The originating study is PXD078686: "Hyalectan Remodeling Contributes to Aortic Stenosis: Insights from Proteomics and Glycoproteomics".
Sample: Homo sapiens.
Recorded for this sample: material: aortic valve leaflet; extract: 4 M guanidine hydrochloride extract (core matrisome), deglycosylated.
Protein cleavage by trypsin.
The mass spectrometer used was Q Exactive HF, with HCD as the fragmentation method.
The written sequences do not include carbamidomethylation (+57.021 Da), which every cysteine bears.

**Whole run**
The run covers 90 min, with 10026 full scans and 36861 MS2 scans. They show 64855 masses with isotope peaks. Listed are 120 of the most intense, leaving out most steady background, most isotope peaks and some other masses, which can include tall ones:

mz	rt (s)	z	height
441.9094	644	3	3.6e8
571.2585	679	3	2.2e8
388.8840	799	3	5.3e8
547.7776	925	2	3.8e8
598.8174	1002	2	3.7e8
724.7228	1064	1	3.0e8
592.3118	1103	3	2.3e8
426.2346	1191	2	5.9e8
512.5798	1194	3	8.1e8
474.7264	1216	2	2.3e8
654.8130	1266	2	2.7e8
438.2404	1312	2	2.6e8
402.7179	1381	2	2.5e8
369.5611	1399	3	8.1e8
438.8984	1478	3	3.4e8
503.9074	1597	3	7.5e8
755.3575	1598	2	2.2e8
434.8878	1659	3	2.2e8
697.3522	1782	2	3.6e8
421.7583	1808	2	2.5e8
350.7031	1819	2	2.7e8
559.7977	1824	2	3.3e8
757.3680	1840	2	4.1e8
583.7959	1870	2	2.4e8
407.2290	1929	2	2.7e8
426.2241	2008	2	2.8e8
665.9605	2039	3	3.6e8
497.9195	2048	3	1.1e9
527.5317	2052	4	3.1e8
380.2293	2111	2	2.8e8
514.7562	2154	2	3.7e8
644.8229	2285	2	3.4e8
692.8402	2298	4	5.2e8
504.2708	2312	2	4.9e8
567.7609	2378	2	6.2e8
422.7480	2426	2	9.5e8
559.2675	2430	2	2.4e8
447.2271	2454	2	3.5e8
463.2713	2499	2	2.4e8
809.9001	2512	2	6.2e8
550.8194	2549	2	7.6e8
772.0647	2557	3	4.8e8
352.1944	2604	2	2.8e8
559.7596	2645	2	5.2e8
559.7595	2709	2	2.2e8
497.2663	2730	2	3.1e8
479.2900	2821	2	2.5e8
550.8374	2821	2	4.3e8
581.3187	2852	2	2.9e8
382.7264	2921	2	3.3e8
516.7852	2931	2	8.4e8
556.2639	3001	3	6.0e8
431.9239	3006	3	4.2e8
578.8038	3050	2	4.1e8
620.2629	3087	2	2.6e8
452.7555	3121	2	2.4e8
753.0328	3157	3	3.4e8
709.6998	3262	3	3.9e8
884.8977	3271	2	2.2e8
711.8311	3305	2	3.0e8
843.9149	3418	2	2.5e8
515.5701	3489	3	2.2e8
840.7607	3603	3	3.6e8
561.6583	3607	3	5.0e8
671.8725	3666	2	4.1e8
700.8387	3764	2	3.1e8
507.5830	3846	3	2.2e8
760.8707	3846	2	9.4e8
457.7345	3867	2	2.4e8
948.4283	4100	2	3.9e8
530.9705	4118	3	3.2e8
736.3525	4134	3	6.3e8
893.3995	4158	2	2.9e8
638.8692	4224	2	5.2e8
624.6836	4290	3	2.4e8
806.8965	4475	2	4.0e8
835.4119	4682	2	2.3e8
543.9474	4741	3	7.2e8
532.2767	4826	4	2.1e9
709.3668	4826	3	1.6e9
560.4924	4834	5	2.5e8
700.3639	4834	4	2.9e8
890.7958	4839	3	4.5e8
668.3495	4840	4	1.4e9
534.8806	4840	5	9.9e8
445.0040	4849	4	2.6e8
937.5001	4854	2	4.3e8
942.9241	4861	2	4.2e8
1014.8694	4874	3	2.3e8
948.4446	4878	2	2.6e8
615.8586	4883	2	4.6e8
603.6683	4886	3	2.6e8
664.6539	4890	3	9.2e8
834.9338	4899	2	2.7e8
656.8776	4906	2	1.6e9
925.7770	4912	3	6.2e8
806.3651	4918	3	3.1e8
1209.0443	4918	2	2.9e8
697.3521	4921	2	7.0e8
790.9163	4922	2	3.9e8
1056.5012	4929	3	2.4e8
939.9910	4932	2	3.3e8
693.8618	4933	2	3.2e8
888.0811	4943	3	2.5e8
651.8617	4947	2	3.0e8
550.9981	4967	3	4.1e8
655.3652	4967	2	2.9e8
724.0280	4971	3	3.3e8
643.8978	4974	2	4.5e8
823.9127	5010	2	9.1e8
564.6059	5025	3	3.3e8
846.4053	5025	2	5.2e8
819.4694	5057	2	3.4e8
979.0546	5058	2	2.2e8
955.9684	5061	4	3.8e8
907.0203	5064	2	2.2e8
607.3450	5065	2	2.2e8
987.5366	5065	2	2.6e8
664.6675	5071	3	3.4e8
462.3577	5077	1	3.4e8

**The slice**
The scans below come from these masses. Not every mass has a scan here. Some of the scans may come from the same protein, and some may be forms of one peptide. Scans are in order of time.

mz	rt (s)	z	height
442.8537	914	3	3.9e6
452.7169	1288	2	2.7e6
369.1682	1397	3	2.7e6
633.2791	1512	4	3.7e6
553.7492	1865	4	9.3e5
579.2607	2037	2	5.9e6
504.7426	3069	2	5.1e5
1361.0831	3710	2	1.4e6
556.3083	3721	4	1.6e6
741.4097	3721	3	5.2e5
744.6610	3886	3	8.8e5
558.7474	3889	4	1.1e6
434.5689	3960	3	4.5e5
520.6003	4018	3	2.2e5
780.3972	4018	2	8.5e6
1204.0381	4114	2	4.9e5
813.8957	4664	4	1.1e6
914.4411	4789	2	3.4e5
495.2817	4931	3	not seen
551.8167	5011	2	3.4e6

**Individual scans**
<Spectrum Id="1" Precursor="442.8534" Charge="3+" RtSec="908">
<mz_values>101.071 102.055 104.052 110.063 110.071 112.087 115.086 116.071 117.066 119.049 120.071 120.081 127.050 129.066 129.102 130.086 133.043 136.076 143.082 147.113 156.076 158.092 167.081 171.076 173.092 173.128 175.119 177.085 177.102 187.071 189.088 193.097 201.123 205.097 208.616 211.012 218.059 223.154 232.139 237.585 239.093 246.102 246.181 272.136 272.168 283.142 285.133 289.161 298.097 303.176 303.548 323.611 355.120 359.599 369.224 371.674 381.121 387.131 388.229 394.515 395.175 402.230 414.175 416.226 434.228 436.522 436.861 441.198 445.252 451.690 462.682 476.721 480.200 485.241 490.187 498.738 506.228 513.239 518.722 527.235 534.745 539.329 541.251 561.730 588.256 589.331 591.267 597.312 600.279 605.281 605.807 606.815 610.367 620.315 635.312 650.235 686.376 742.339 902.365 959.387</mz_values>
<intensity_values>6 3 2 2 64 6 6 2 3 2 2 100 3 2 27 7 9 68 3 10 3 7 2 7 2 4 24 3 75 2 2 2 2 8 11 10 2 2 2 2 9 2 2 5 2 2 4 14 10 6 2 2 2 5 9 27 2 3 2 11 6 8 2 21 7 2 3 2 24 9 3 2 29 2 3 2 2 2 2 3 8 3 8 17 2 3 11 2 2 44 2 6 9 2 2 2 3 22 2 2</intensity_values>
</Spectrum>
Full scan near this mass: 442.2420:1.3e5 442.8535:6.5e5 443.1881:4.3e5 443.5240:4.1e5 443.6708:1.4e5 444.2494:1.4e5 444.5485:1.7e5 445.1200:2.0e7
Ions assigned:
175.119 → y1
232.139 → y2
289.161 → y3
388.229 → y4
445.252 → y5
605.281 → y6
742.339 → y7
371.674 → y7++
902.365 → y8
451.690 → y8++
959.387 → y9
480.200 → y9++
561.730 → y10++
205.097 → b2
158.092 → y1-NH3
272.136 → y3-NH3
588.256 → y6-NH3
177.102 → a2
218.059 → GC internal
298.097 → CH internal
355.120 → GCH internal
381.121 → YGC internal
110.071 → Imm-H
112.087 → Imm-R-NH3
120.081 → Imm-F
133.043 → Imm-C(cam)
136.076 → Imm-Y
Likeliest peptide: GFYGCHCGVGGR
Est. probability: 99%
From: Phospholipase A2, membrane associated (PLA2G2A, P14555)

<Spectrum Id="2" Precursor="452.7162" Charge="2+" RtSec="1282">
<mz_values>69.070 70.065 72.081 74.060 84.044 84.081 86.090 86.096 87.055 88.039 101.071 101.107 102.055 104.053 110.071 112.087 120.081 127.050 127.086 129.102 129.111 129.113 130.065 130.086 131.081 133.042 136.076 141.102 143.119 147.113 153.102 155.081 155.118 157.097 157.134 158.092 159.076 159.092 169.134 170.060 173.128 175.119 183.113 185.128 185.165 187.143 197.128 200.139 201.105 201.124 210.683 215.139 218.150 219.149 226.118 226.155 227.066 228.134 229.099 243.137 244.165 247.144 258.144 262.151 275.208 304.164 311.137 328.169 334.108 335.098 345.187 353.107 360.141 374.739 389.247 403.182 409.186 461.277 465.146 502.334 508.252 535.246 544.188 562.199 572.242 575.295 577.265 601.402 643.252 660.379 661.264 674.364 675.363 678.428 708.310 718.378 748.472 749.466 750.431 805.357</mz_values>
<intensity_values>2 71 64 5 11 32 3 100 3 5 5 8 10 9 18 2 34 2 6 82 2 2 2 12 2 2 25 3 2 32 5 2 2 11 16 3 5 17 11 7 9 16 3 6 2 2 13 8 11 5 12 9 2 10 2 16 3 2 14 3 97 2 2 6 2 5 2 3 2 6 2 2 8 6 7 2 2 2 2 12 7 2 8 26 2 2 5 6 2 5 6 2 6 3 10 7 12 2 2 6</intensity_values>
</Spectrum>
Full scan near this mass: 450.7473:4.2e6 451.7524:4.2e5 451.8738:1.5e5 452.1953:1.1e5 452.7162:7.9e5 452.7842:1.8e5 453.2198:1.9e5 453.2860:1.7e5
Ions assigned:
147.113 → y1
244.165 → y2
577.265 → y5
708.310 → y6
805.357 → y7
403.182 → y7++
197.128 → b2
328.169 → b3
661.264 → b6
129.102 → y1-H2O
130.086 → y1-NH3
226.155 → y2-H2O
643.252 → b6-H2O
169.134 → a2
334.108 → MSD internal
360.141 → PMM internal
465.146 → MMSD internal
562.199 → PMMSD internal
70.065 → Imm-P
72.081 → Imm-V
84.081 → Imm-K-NH3
88.039 → Imm-D
101.107 → Imm-K
104.053 → Imm-M
Likeliest peptide: VPMMSDPK
Est. probability: 99%
From: Pigment epithelium-derived factor (SERPINF1, P36955)

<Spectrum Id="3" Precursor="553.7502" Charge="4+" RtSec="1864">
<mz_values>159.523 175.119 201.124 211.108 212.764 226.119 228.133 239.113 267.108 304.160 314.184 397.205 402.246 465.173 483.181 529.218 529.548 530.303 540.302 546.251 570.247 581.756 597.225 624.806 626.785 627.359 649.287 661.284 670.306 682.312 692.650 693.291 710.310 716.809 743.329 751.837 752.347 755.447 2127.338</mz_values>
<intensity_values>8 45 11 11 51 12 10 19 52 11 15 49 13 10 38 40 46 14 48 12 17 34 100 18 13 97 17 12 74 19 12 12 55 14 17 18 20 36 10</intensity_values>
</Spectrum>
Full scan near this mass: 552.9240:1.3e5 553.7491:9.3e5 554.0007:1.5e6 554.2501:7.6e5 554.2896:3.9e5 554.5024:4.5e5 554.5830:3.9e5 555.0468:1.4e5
Ions assigned:
175.119 → y1
402.246 → y3
530.303 → y4
627.359 → y5
314.184 → y5++
755.447 → y6
570.247 → y9++
626.785 → y10++
670.306 → y11++
751.837 → y12++
649.287 → y16+++
267.108 → b2
483.181 → b4
597.225 → b5
710.310 → b6
529.218 → b13+++
743.329 → y12-NH3++
465.173 → b4-H2O
693.291 → b6-NH3
239.113 → a2
682.312 → a6
201.124 → SI internal
226.119 → PQ internal
228.133 → NL internal
529.548 → b13+++ M+1
Likeliest peptide: HESENLYSIACDKPQQVR with a calcium ion in place of two protons (+37.947 Da) (unlocalised)
Est. probability: 90%
From: Collagen alpha-2(VI) chain (COL6A2, P12110)

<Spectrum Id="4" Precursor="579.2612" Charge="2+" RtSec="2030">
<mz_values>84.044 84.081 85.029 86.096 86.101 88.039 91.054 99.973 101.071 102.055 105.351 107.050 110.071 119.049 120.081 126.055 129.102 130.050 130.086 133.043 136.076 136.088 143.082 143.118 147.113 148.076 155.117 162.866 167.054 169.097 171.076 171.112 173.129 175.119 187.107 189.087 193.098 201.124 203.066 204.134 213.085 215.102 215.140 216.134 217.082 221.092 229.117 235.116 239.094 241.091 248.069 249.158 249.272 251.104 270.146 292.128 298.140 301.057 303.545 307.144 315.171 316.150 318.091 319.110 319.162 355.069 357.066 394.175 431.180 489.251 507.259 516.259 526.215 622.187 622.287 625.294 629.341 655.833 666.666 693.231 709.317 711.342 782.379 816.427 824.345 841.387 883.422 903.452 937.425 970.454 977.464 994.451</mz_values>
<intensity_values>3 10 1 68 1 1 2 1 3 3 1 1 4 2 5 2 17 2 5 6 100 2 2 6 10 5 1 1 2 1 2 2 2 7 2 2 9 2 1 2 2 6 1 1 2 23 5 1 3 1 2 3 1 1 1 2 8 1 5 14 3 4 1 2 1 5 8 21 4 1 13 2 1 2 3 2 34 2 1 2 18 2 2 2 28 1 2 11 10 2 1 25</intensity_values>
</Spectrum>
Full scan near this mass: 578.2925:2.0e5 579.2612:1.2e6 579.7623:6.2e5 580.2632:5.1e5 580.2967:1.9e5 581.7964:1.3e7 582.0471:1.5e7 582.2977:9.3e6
Ions assigned:
147.113 → y1
307.144 → y2
394.175 → y3
507.259 → y4
622.287 → y5
709.317 → y6
824.345 → y7
937.425 → y8
994.451 → y9
221.092 → b2
129.102 → y1-H2O
130.086 → y1-NH3
489.251 → y4-H2O
193.098 → a2
143.118 → GL-CO internal
171.112 → GL internal
173.129 → LS-CO internal
201.124 → LS internal
203.066 → DS internal
229.117 → LD internal
248.069 → SC internal
298.140 → LDS-H2O internal
316.150 → LDS internal
318.091 → DSD internal
431.180 → LDSD internal
84.081 → Imm-K-NH3
86.096 → Imm-L/I
88.039 → Imm-D
133.043 → Imm-C(cam)
136.076 → Imm-Y
Likeliest peptide: YGLDSDLSCK
Est. probability: 99%
From: Pigment epithelium-derived factor (SERPINF1, P36955)

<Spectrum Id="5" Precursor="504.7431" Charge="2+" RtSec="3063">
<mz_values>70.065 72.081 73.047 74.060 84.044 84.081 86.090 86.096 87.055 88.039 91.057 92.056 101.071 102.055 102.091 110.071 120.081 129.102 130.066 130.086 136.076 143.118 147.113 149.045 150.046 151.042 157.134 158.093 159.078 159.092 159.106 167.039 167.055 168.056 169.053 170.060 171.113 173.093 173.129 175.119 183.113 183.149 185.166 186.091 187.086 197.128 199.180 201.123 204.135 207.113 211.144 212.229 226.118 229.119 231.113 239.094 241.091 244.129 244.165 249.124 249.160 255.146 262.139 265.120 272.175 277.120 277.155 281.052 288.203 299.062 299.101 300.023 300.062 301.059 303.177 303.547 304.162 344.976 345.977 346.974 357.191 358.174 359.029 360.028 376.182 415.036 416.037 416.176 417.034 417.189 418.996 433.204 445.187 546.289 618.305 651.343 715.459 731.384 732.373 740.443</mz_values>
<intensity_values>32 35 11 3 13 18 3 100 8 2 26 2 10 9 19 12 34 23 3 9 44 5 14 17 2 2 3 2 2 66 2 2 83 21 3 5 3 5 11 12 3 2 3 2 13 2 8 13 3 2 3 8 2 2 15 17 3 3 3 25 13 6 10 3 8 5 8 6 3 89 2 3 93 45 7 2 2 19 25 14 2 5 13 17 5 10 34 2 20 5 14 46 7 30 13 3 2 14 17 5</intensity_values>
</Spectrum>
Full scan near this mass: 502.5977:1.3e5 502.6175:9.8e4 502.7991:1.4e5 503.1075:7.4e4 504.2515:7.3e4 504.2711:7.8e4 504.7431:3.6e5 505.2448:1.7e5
Ions assigned:
147.113 → y1
262.139 → y2
376.182 → y3
433.204 → y4
546.289 → y5
732.373 → y6
277.120 → b2
129.102 → y1-H2O
130.086 → y1-NH3
244.129 → y2-H2O
358.174 → y3-H2O
416.176 → y4-NH3
445.187 → b3-H2O
102.055 → a1
249.124 → a2
357.191 → WLG internal
84.044 → Imm-E-H2O
84.081 → Imm-K-NH3
86.096 → Imm-L/I
87.055 → Imm-N
88.039 → Imm-D
120.081 → Imm-F
159.092 → Imm-W
Likeliest peptide: EFWLGNDK
Est. probability: 99%
From: Fibroleukin (FGL2, Q14314)

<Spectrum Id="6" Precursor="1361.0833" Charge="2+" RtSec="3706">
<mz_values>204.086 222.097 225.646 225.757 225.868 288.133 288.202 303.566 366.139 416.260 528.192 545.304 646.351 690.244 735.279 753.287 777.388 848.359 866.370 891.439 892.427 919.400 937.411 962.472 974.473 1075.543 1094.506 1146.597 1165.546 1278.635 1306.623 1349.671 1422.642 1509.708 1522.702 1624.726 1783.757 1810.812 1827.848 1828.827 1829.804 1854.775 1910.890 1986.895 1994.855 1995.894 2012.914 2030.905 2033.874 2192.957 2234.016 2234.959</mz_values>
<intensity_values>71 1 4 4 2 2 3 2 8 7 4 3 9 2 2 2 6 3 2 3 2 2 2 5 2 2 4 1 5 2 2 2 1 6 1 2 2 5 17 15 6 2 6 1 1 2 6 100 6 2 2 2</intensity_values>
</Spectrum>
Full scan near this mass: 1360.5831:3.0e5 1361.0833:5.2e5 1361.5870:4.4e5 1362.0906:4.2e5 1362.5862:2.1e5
Ions assigned:
288.202 → y2
416.260 → y3
545.304 → y4
646.351 → y5
777.388 → y6
891.439 → y7
962.472 → y8
1075.543 → y9
1146.597 → y10
1306.623 → y11
1522.702 → y13
753.287 → b7
866.370 → b8
937.411 → b9
288.133 → b3-H2O
735.279 → b7-H2O
848.359 → b8-H2O
919.400 → b9-H2O
204.086 → ox HexNAc
366.139 → ox HexHexNAc
528.192 → ox Hex2HexNAc
1827.848 → Y0
2030.905 → Y1
2234.016 → Y2
Likeliest peptide: GTFTDCALAN(+892.32)MTEQIR at M+1
Est. probability: 90%
From: Collagen alpha-2(VI) chain (COL6A2, P12110)

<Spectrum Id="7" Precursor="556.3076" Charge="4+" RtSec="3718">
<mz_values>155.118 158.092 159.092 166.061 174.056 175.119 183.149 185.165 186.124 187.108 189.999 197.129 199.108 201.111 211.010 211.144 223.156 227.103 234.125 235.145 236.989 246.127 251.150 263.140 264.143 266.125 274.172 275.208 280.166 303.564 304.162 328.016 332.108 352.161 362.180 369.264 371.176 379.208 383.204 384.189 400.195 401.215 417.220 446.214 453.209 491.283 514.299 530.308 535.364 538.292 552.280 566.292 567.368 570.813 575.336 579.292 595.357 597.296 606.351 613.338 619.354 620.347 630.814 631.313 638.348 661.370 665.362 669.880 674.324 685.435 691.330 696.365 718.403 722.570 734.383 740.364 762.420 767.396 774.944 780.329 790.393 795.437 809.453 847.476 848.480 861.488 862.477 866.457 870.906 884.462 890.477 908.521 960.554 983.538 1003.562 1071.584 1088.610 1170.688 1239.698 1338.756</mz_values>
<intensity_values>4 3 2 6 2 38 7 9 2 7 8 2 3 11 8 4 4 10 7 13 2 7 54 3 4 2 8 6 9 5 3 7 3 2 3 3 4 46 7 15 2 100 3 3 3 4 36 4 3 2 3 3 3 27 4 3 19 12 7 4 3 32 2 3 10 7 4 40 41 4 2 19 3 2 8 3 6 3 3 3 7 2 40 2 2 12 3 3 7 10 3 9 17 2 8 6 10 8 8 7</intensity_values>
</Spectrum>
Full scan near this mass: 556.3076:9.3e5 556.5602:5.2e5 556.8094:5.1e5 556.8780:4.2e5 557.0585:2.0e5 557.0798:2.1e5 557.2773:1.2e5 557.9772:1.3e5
Ions assigned:
175.119 → y1
304.162 → y2
401.215 → y3
201.111 → y3++
514.299 → y4
674.324 → y5
884.462 → y7
983.538 → y8
251.150 → b2
379.208 → b3
575.336 → b5
1003.562 → b9
570.813 → b10++
1239.698 → b11
620.347 → b11++
1338.756 → b12
669.880 → b12++
718.403 → b13++
774.944 → b14++
158.092 → y1-NH3
383.204 → y3-H2O
384.189 → y3-NH3
866.457 → y7-H2O
362.180 → b3-NH3
661.370 → b12-NH3++
223.156 → a2
183.149 → PL-CO internal
197.129 → PV internal
199.108 → PE-CO internal
211.144 → PL internal
227.103 → PE internal
266.125 → HQ internal
352.161 → DHV internal
371.176 → PLC internal
453.209 → TDHV internal
Likeliest peptide: LHQPVVLTDHVVPLCLPER
Est. probability: 99%
From: Coagulation factor VII (F7, P08709)
Probable second peptide in the scan: LVRPEVDVMCTAFHDNEETFLKK/5 at m/z 556.48, with y2 275.208, b3 369.264, y4 535.364, b5 595.357, b7 809.453, b8 908.521

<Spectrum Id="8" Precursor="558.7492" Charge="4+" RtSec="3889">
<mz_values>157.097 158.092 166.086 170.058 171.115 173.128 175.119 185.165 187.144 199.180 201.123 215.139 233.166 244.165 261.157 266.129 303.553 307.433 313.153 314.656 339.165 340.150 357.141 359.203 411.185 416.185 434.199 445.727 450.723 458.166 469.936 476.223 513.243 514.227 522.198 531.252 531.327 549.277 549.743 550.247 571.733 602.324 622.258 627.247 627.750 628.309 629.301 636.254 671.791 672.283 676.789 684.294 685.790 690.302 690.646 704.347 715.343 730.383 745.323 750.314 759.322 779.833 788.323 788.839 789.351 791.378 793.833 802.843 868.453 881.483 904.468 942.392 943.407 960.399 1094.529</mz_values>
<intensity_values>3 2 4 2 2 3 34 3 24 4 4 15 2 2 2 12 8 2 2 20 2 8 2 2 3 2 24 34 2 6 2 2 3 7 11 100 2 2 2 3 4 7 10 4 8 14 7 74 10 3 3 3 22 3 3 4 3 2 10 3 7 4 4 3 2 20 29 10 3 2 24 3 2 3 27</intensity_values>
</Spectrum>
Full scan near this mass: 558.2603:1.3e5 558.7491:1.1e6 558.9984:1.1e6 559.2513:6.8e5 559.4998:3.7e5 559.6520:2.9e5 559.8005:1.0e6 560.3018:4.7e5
Ions assigned:
175.119 → y1
434.199 → y4
531.252 → y5
266.129 → y5++
628.309 → y6
314.656 → y6++
715.343 → y7
690.302 → y19+++
458.166 → b8++
522.198 → b9++
571.733 → b10++
636.254 → b11++
685.790 → b12++
759.322 → b13++
802.843 → b14++
158.092 → y1-NH3
416.185 → y4-H2O
513.243 → y5-H2O
514.227 → y5-NH3
627.247 → b11-H2O++
627.750 → b11-NH3++
676.789 → b12-H2O++
750.314 → b13-H2O++
793.833 → b14-H2O++
339.165 → SPPG internal
357.141 → PGSD internal
Likeliest peptide: YGGLHFSDQVEVFSPPGSDR and a potassium ion in place of a proton (+37.956 Da), position not fixed by the fragments
Est. probability: 90%
From: Collagen alpha-2(VI) chain (COL6A2, P12110)

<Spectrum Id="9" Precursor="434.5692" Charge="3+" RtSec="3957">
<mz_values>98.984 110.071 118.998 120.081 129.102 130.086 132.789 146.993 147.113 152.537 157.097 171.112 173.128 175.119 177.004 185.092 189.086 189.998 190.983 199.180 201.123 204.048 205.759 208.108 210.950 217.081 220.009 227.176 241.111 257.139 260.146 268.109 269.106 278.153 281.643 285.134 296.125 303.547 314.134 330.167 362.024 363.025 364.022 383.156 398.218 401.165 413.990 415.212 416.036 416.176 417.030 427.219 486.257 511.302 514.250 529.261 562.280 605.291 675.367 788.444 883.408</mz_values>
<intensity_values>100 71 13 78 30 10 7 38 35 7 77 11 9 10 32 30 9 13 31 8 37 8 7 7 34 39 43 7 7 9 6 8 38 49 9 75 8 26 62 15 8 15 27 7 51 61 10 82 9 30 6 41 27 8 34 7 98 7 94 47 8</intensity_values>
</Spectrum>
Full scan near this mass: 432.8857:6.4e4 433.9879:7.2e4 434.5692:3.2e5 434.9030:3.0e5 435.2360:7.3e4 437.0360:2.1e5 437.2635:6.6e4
Ions assigned:
147.113 → y1
278.153 → y2
415.212 → y3
208.108 → y3++
562.280 → y4
281.643 → y4++
675.367 → y5
788.444 → y6
185.092 → b2
401.165 → b4
514.250 → b5
129.102 → y1-H2O
130.086 → y1-NH3
383.156 → b4-H2O
157.097 → a2
486.257 → a5
189.086 → TD-CO internal
199.180 → IL-CO internal
217.081 → TD internal
227.176 → IL internal
241.111 → HM-CO internal
257.139 → FH-CO internal
269.106 → HM internal
285.134 → FH internal
296.125 → PTD-H2O internal
314.134 → PTD internal
330.167 → TDI internal
398.218 → LFH internal
416.176 → FHM internal
427.219 → PTDI internal
511.302 → LLFH internal
529.261 → LFHM internal
110.071 → Imm-H
120.081 → Imm-F
Likeliest peptide: SPTDILLFHMK
Est. probability: 99%
From: Collagen alpha-2(VI) chain (COL6A2, P12110)

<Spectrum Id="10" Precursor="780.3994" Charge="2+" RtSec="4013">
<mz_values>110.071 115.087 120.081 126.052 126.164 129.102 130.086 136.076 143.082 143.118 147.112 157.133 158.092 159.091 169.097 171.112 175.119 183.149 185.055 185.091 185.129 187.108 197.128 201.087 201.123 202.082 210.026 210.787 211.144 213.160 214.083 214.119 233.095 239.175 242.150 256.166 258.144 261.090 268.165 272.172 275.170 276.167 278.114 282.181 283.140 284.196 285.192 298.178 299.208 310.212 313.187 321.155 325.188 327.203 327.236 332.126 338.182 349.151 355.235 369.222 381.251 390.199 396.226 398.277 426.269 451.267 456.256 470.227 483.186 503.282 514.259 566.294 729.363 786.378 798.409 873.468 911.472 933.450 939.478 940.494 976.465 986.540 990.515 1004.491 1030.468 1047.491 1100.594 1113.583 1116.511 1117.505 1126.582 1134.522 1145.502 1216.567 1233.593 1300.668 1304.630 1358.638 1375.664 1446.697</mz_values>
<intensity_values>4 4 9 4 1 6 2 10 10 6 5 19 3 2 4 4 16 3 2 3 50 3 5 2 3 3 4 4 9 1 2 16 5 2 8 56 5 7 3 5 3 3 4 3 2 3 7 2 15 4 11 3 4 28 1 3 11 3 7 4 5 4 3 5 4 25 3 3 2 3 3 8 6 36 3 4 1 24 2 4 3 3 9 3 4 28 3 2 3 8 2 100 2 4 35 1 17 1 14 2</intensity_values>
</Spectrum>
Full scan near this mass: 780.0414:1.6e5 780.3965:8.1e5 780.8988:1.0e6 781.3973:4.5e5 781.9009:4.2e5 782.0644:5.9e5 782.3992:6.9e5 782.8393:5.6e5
Ions assigned:
175.119 → y1
338.182 → y2
451.267 → y3
566.294 → y4
729.363 → y5
786.378 → y6
933.450 → y7
1047.491 → y8
1134.522 → y9
1233.593 → y10
1304.630 → y11
1375.664 → y12
1446.697 → y13
185.129 → b2
256.166 → b3
327.203 → b4
426.269 → b5
158.092 → y1-NH3
321.155 → y2-NH3
1030.468 → y8-NH3
1116.511 → y9-H2O
1117.505 → y9-NH3
1216.567 → y10-NH3
1358.638 → y12-NH3
157.133 → a2
299.208 → a4
398.277 → a5
115.087 → AA-CO internal
143.082 → AA internal
143.118 → AV-CO internal
169.097 → VS-H2O internal
171.112 → AV internal
187.108 → VS internal
202.082 → SN internal
214.119 → AAA internal
242.150 → AAV internal
258.144 → AVS internal
313.187 → AAAV internal
349.151 → SNF internal
483.186 → FGYD internal
120.081 → Imm-F
136.076 → Imm-Y
Likeliest peptide: LAAAVSNFGYDLYR
Est. probability: 99%
From: Pigment epithelium-derived factor (SERPINF1, P36955)
Probable second peptide in the scan: DTLTSRPAQGVVTTLENVSPPR/3 at m/z 780.08, with y2 272.172, y3 369.222, y4 456.256, y7 798.409, y10 1113.583, b11 1126.582

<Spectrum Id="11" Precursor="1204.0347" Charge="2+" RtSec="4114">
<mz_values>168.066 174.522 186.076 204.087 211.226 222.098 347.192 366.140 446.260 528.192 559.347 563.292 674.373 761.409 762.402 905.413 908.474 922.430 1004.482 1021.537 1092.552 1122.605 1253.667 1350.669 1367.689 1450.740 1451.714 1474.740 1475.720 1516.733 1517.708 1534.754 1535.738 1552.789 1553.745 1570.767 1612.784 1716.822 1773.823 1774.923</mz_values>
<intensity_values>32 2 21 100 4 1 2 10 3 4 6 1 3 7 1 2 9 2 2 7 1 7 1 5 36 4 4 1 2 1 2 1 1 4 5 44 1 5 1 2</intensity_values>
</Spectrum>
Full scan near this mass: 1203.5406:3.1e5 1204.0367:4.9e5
Ions assigned:
347.192 → y3
446.260 → y4
559.347 → y5
674.373 → y6
761.409 → y7
908.474 → y8
1021.537 → y9
1122.605 → y10
1253.667 → y11
922.430 → b8
1092.552 → b10
905.413 → b8-NH3
1004.482 → b9-NH3
168.066 → ox HexNAc-2H2O
186.076 → ox HexNAc-H2O
204.087 → ox HexNAc
366.140 → ox HexHexNAc
528.192 → ox Hex2HexNAc
1367.689 → Y0
1570.767 → Y1
1716.822 → Y1+Fuc
1773.823 → Y2
Likeliest peptide: N(+1038.38)MTLFSDLVAEK at M+1
Est. probability: 90%
From: Collagen alpha-2(VI) chain (COL6A2, P12110)

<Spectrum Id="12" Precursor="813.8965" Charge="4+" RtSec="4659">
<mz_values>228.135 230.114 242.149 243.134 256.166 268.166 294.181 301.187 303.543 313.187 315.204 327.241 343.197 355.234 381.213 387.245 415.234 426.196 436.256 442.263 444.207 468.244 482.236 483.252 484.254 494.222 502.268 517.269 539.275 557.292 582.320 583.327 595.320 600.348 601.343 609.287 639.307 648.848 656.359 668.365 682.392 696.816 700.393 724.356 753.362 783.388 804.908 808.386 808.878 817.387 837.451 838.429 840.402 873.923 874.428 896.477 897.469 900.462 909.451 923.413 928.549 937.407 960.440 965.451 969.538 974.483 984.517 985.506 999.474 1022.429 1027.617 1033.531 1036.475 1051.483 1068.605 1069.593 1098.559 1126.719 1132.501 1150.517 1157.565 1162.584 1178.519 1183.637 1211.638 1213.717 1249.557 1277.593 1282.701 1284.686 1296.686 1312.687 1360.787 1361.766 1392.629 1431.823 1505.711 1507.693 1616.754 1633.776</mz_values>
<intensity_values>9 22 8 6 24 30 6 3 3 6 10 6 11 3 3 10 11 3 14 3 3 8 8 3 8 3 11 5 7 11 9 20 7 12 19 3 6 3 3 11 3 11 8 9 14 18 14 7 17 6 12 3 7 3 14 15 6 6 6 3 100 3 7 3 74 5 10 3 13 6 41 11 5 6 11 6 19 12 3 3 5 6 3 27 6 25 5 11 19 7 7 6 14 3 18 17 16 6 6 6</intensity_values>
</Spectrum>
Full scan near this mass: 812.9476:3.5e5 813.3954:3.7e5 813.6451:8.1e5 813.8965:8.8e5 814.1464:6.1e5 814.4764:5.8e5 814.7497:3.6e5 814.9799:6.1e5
Ions assigned:
294.181 → y2
381.213 → y3
468.244 → y4
668.365 → y6
783.388 → y7
896.477 → y8
256.166 → b3
355.234 → b4
999.474 → b9
1157.565 → b11
1036.475 → b19++
327.241 → a4
Likeliest peptide: VGVVQYSHEGTFEAIQ(-17.03)LDDERIDSLSSFK
Est. probability: 30%
From: Collagen alpha-2(VI) chain (COL6A2, P12110), if the peptide is right

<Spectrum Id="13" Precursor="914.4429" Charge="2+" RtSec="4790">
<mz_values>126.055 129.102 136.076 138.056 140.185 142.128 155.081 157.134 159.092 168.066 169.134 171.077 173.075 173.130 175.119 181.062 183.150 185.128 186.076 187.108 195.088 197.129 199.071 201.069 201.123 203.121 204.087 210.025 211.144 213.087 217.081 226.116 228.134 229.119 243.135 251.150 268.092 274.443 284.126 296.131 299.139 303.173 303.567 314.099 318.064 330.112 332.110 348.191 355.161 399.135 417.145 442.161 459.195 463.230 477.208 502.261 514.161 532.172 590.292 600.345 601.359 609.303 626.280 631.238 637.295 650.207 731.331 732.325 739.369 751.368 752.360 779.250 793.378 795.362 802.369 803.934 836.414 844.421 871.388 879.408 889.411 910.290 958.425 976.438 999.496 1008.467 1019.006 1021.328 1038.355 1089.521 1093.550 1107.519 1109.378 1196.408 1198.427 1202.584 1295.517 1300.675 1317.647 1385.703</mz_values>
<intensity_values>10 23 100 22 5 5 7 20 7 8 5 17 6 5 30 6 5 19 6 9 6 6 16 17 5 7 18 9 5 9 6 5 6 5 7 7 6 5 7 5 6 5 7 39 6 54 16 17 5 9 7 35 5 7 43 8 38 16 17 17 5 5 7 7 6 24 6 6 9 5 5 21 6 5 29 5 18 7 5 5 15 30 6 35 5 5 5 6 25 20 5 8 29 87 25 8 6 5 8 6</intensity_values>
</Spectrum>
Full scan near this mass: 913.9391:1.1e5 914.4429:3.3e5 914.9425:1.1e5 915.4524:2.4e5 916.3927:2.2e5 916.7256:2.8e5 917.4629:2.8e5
Ions assigned:
477.208 → y4
590.292 → y5
802.369 → y7
889.411 → y8
976.438 → y9
1089.521 → y10
1317.647 → y12
185.128 → b2
348.191 → b3
626.280 → b5
739.369 → b6
459.195 → y4-H2O
871.388 → y8-H2O
958.425 → y9-H2O
157.134 → a2
442.161 → YYD internal
463.230 → PDIH internal
136.076 → Imm-Y
Likeliest peptide: ALYYDLISSPDIHGTY
Est. probability: 99%
From: Pigment epithelium-derived factor (SERPINF1, P36955)

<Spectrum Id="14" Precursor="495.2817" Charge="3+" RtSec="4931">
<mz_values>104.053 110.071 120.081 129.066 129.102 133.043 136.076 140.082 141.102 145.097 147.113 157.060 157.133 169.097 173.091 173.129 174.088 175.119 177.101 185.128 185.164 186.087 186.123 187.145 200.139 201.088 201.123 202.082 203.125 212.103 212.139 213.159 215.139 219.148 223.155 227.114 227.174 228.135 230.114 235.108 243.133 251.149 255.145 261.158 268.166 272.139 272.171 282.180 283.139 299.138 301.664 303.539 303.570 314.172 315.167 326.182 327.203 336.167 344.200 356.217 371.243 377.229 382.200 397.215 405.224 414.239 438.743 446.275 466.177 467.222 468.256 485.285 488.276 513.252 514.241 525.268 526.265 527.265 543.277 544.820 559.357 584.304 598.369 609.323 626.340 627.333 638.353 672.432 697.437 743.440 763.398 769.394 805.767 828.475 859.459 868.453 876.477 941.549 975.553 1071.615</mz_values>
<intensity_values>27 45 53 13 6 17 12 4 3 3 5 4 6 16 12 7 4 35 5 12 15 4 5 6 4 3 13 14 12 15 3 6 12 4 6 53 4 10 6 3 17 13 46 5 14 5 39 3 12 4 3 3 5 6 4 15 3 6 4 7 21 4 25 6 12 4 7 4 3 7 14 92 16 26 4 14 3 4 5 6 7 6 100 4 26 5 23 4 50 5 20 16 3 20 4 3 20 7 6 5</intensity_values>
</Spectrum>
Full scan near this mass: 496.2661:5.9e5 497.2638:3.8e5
Ions assigned:
175.119 → y1
272.171 → y2
371.243 → y3
186.123 → y3++
485.285 → y4
598.369 → y5
697.437 → y6
828.475 → y7
941.549 → y8
129.066 → b2
230.114 → b3
414.239 → b5
543.277 → b6
255.145 → y2-NH3
468.256 → y4-NH3
212.103 → b3-H2O
283.139 → b4-H2O
525.268 → b6-H2O
638.353 → b7-H2O
769.394 → b8-H2O
868.453 → b9-H2O
145.097 → AT-CO internal
157.133 → AL-CO internal
173.091 → AT internal
185.128 → AL internal
185.164 → VL-CO internal
200.139 → LN-CO internal
213.159 → VL internal
215.139 → LE-CO internal
228.135 → LN internal
243.133 → LE internal
314.172 → ALE internal
327.203 → VLN internal
344.200 → LMV internal
356.217 → LEL internal
104.053 → Imm-M
Likeliest peptide: GATALELMVLNVPR
Est. probability: 99%
From: Coagulation factor VII (F7, P08709)

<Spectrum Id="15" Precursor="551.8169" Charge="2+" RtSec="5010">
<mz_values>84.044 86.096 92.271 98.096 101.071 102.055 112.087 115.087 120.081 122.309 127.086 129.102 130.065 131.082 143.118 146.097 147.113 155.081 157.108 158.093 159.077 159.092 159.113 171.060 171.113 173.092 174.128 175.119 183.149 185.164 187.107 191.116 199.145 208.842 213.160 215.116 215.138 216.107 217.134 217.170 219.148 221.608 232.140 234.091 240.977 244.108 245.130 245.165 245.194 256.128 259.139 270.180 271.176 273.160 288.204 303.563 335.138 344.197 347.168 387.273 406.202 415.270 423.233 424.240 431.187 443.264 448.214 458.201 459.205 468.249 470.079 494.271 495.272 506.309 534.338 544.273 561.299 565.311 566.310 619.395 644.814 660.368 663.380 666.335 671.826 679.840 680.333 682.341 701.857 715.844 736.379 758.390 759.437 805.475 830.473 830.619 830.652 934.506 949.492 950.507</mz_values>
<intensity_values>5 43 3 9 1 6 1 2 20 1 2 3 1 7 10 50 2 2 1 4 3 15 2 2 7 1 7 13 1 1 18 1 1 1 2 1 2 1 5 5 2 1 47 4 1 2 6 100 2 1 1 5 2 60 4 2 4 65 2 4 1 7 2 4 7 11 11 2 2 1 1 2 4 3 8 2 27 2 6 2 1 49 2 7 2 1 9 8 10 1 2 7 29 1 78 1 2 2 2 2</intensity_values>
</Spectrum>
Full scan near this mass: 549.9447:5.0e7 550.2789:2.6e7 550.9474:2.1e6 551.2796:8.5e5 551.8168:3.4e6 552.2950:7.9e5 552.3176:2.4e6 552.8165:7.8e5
Ions assigned:
175.119 → y1
232.140 → y2
347.168 → y3
448.214 → y4
561.299 → y5
660.368 → y6
759.437 → y7
830.473 → y8
273.160 → b2
344.197 → b3
443.264 → b4
157.108 → y1-H2O
158.093 → y1-NH3
215.116 → y2-NH3
431.187 → y4-NH3
544.273 → y5-NH3
98.096 → a1
245.165 → a2
415.270 → a4
143.118 → AV-CO internal
171.113 → AV internal
185.164 → VI-CO internal
199.145 → VV internal
213.160 → VI internal
215.138 → IT internal
270.180 → AVV internal
86.096 → Imm-L/I
112.087 → Imm-R-NH3
120.081 → Imm-F
Likeliest peptide: (+26.02)-VFAVVITDGR
Est. probability: 85%
From: Collagen alpha-2(VI) chain (COL6A2, P12110)

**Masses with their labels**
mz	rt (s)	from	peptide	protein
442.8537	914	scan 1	GFYGCHCGVGGR	PLA2G2A
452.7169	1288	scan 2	VPMMSDPK	SERPINF1
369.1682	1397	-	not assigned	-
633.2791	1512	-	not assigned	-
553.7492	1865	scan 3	HESENLYSIACDKPQQVR + a calcium ion in place of two protons (+37.947 Da) (site open)	COL6A2
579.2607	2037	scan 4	YGLDSDLSCK	SERPINF1
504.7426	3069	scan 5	EFWLGNDK	FGL2
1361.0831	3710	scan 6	GTFTDCALAN(+892.32)MTEQIR at M+1	COL6A2
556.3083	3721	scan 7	LHQPVVLTDHVVPLCLPER	F7
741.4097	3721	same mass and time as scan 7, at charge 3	LHQPVVLTDHVVPLCLPER	F7
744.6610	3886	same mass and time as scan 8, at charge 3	YGGLHFSDQVEVFSPPGSDR with a potassium ion in place of a proton (+37.956 Da) (unlocalised)	COL6A2
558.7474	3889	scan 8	YGGLHFSDQVEVFSPPGSDR with a potassium ion in place of a proton (+37.956 Da); the site is not settled	COL6A2
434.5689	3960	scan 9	SPTDILLFHMK	COL6A2
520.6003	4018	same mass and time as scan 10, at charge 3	LAAAVSNFGYDLYR	SERPINF1
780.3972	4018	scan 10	LAAAVSNFGYDLYR	SERPINF1
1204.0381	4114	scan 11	N(+1038.38)MTLFSDLVAEK at M+1	COL6A2
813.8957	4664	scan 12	VGVVQYSHEGTFEAIQ(-17.03)LDDERIDSLSSFK (only a guess)	COL6A2, if the peptide is right
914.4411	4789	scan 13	ALYYDLISSPDIHGTY	SERPINF1
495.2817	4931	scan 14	GATALELMVLNVPR	F7
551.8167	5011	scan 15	(+26.02)-VFAVVITDGR	COL6A2

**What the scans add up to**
- Scans 2, 4, 10 and 13: 4 peptides of Pigment epithelium-derived factor (SERPINF1, P36955). These scans cover residues 54-67, 107-122, 241-248 and 253-262 of its 418 residues.
- Scans 3, 6, 8, 9, 11 and 15: 6 peptides of Collagen alpha-2(VI) chain (COL6A2, P12110). These scans cover residues 61-71, 96-115, 131-146, 725-734 and 767-796 of its 1019 residues. Scan 12 may belong here too.
- Scans 7 and 14: 2 peptides of Coagulation factor VII (F7, P08709). These scans cover residues 308-326 and 351-364 of its 466 residues.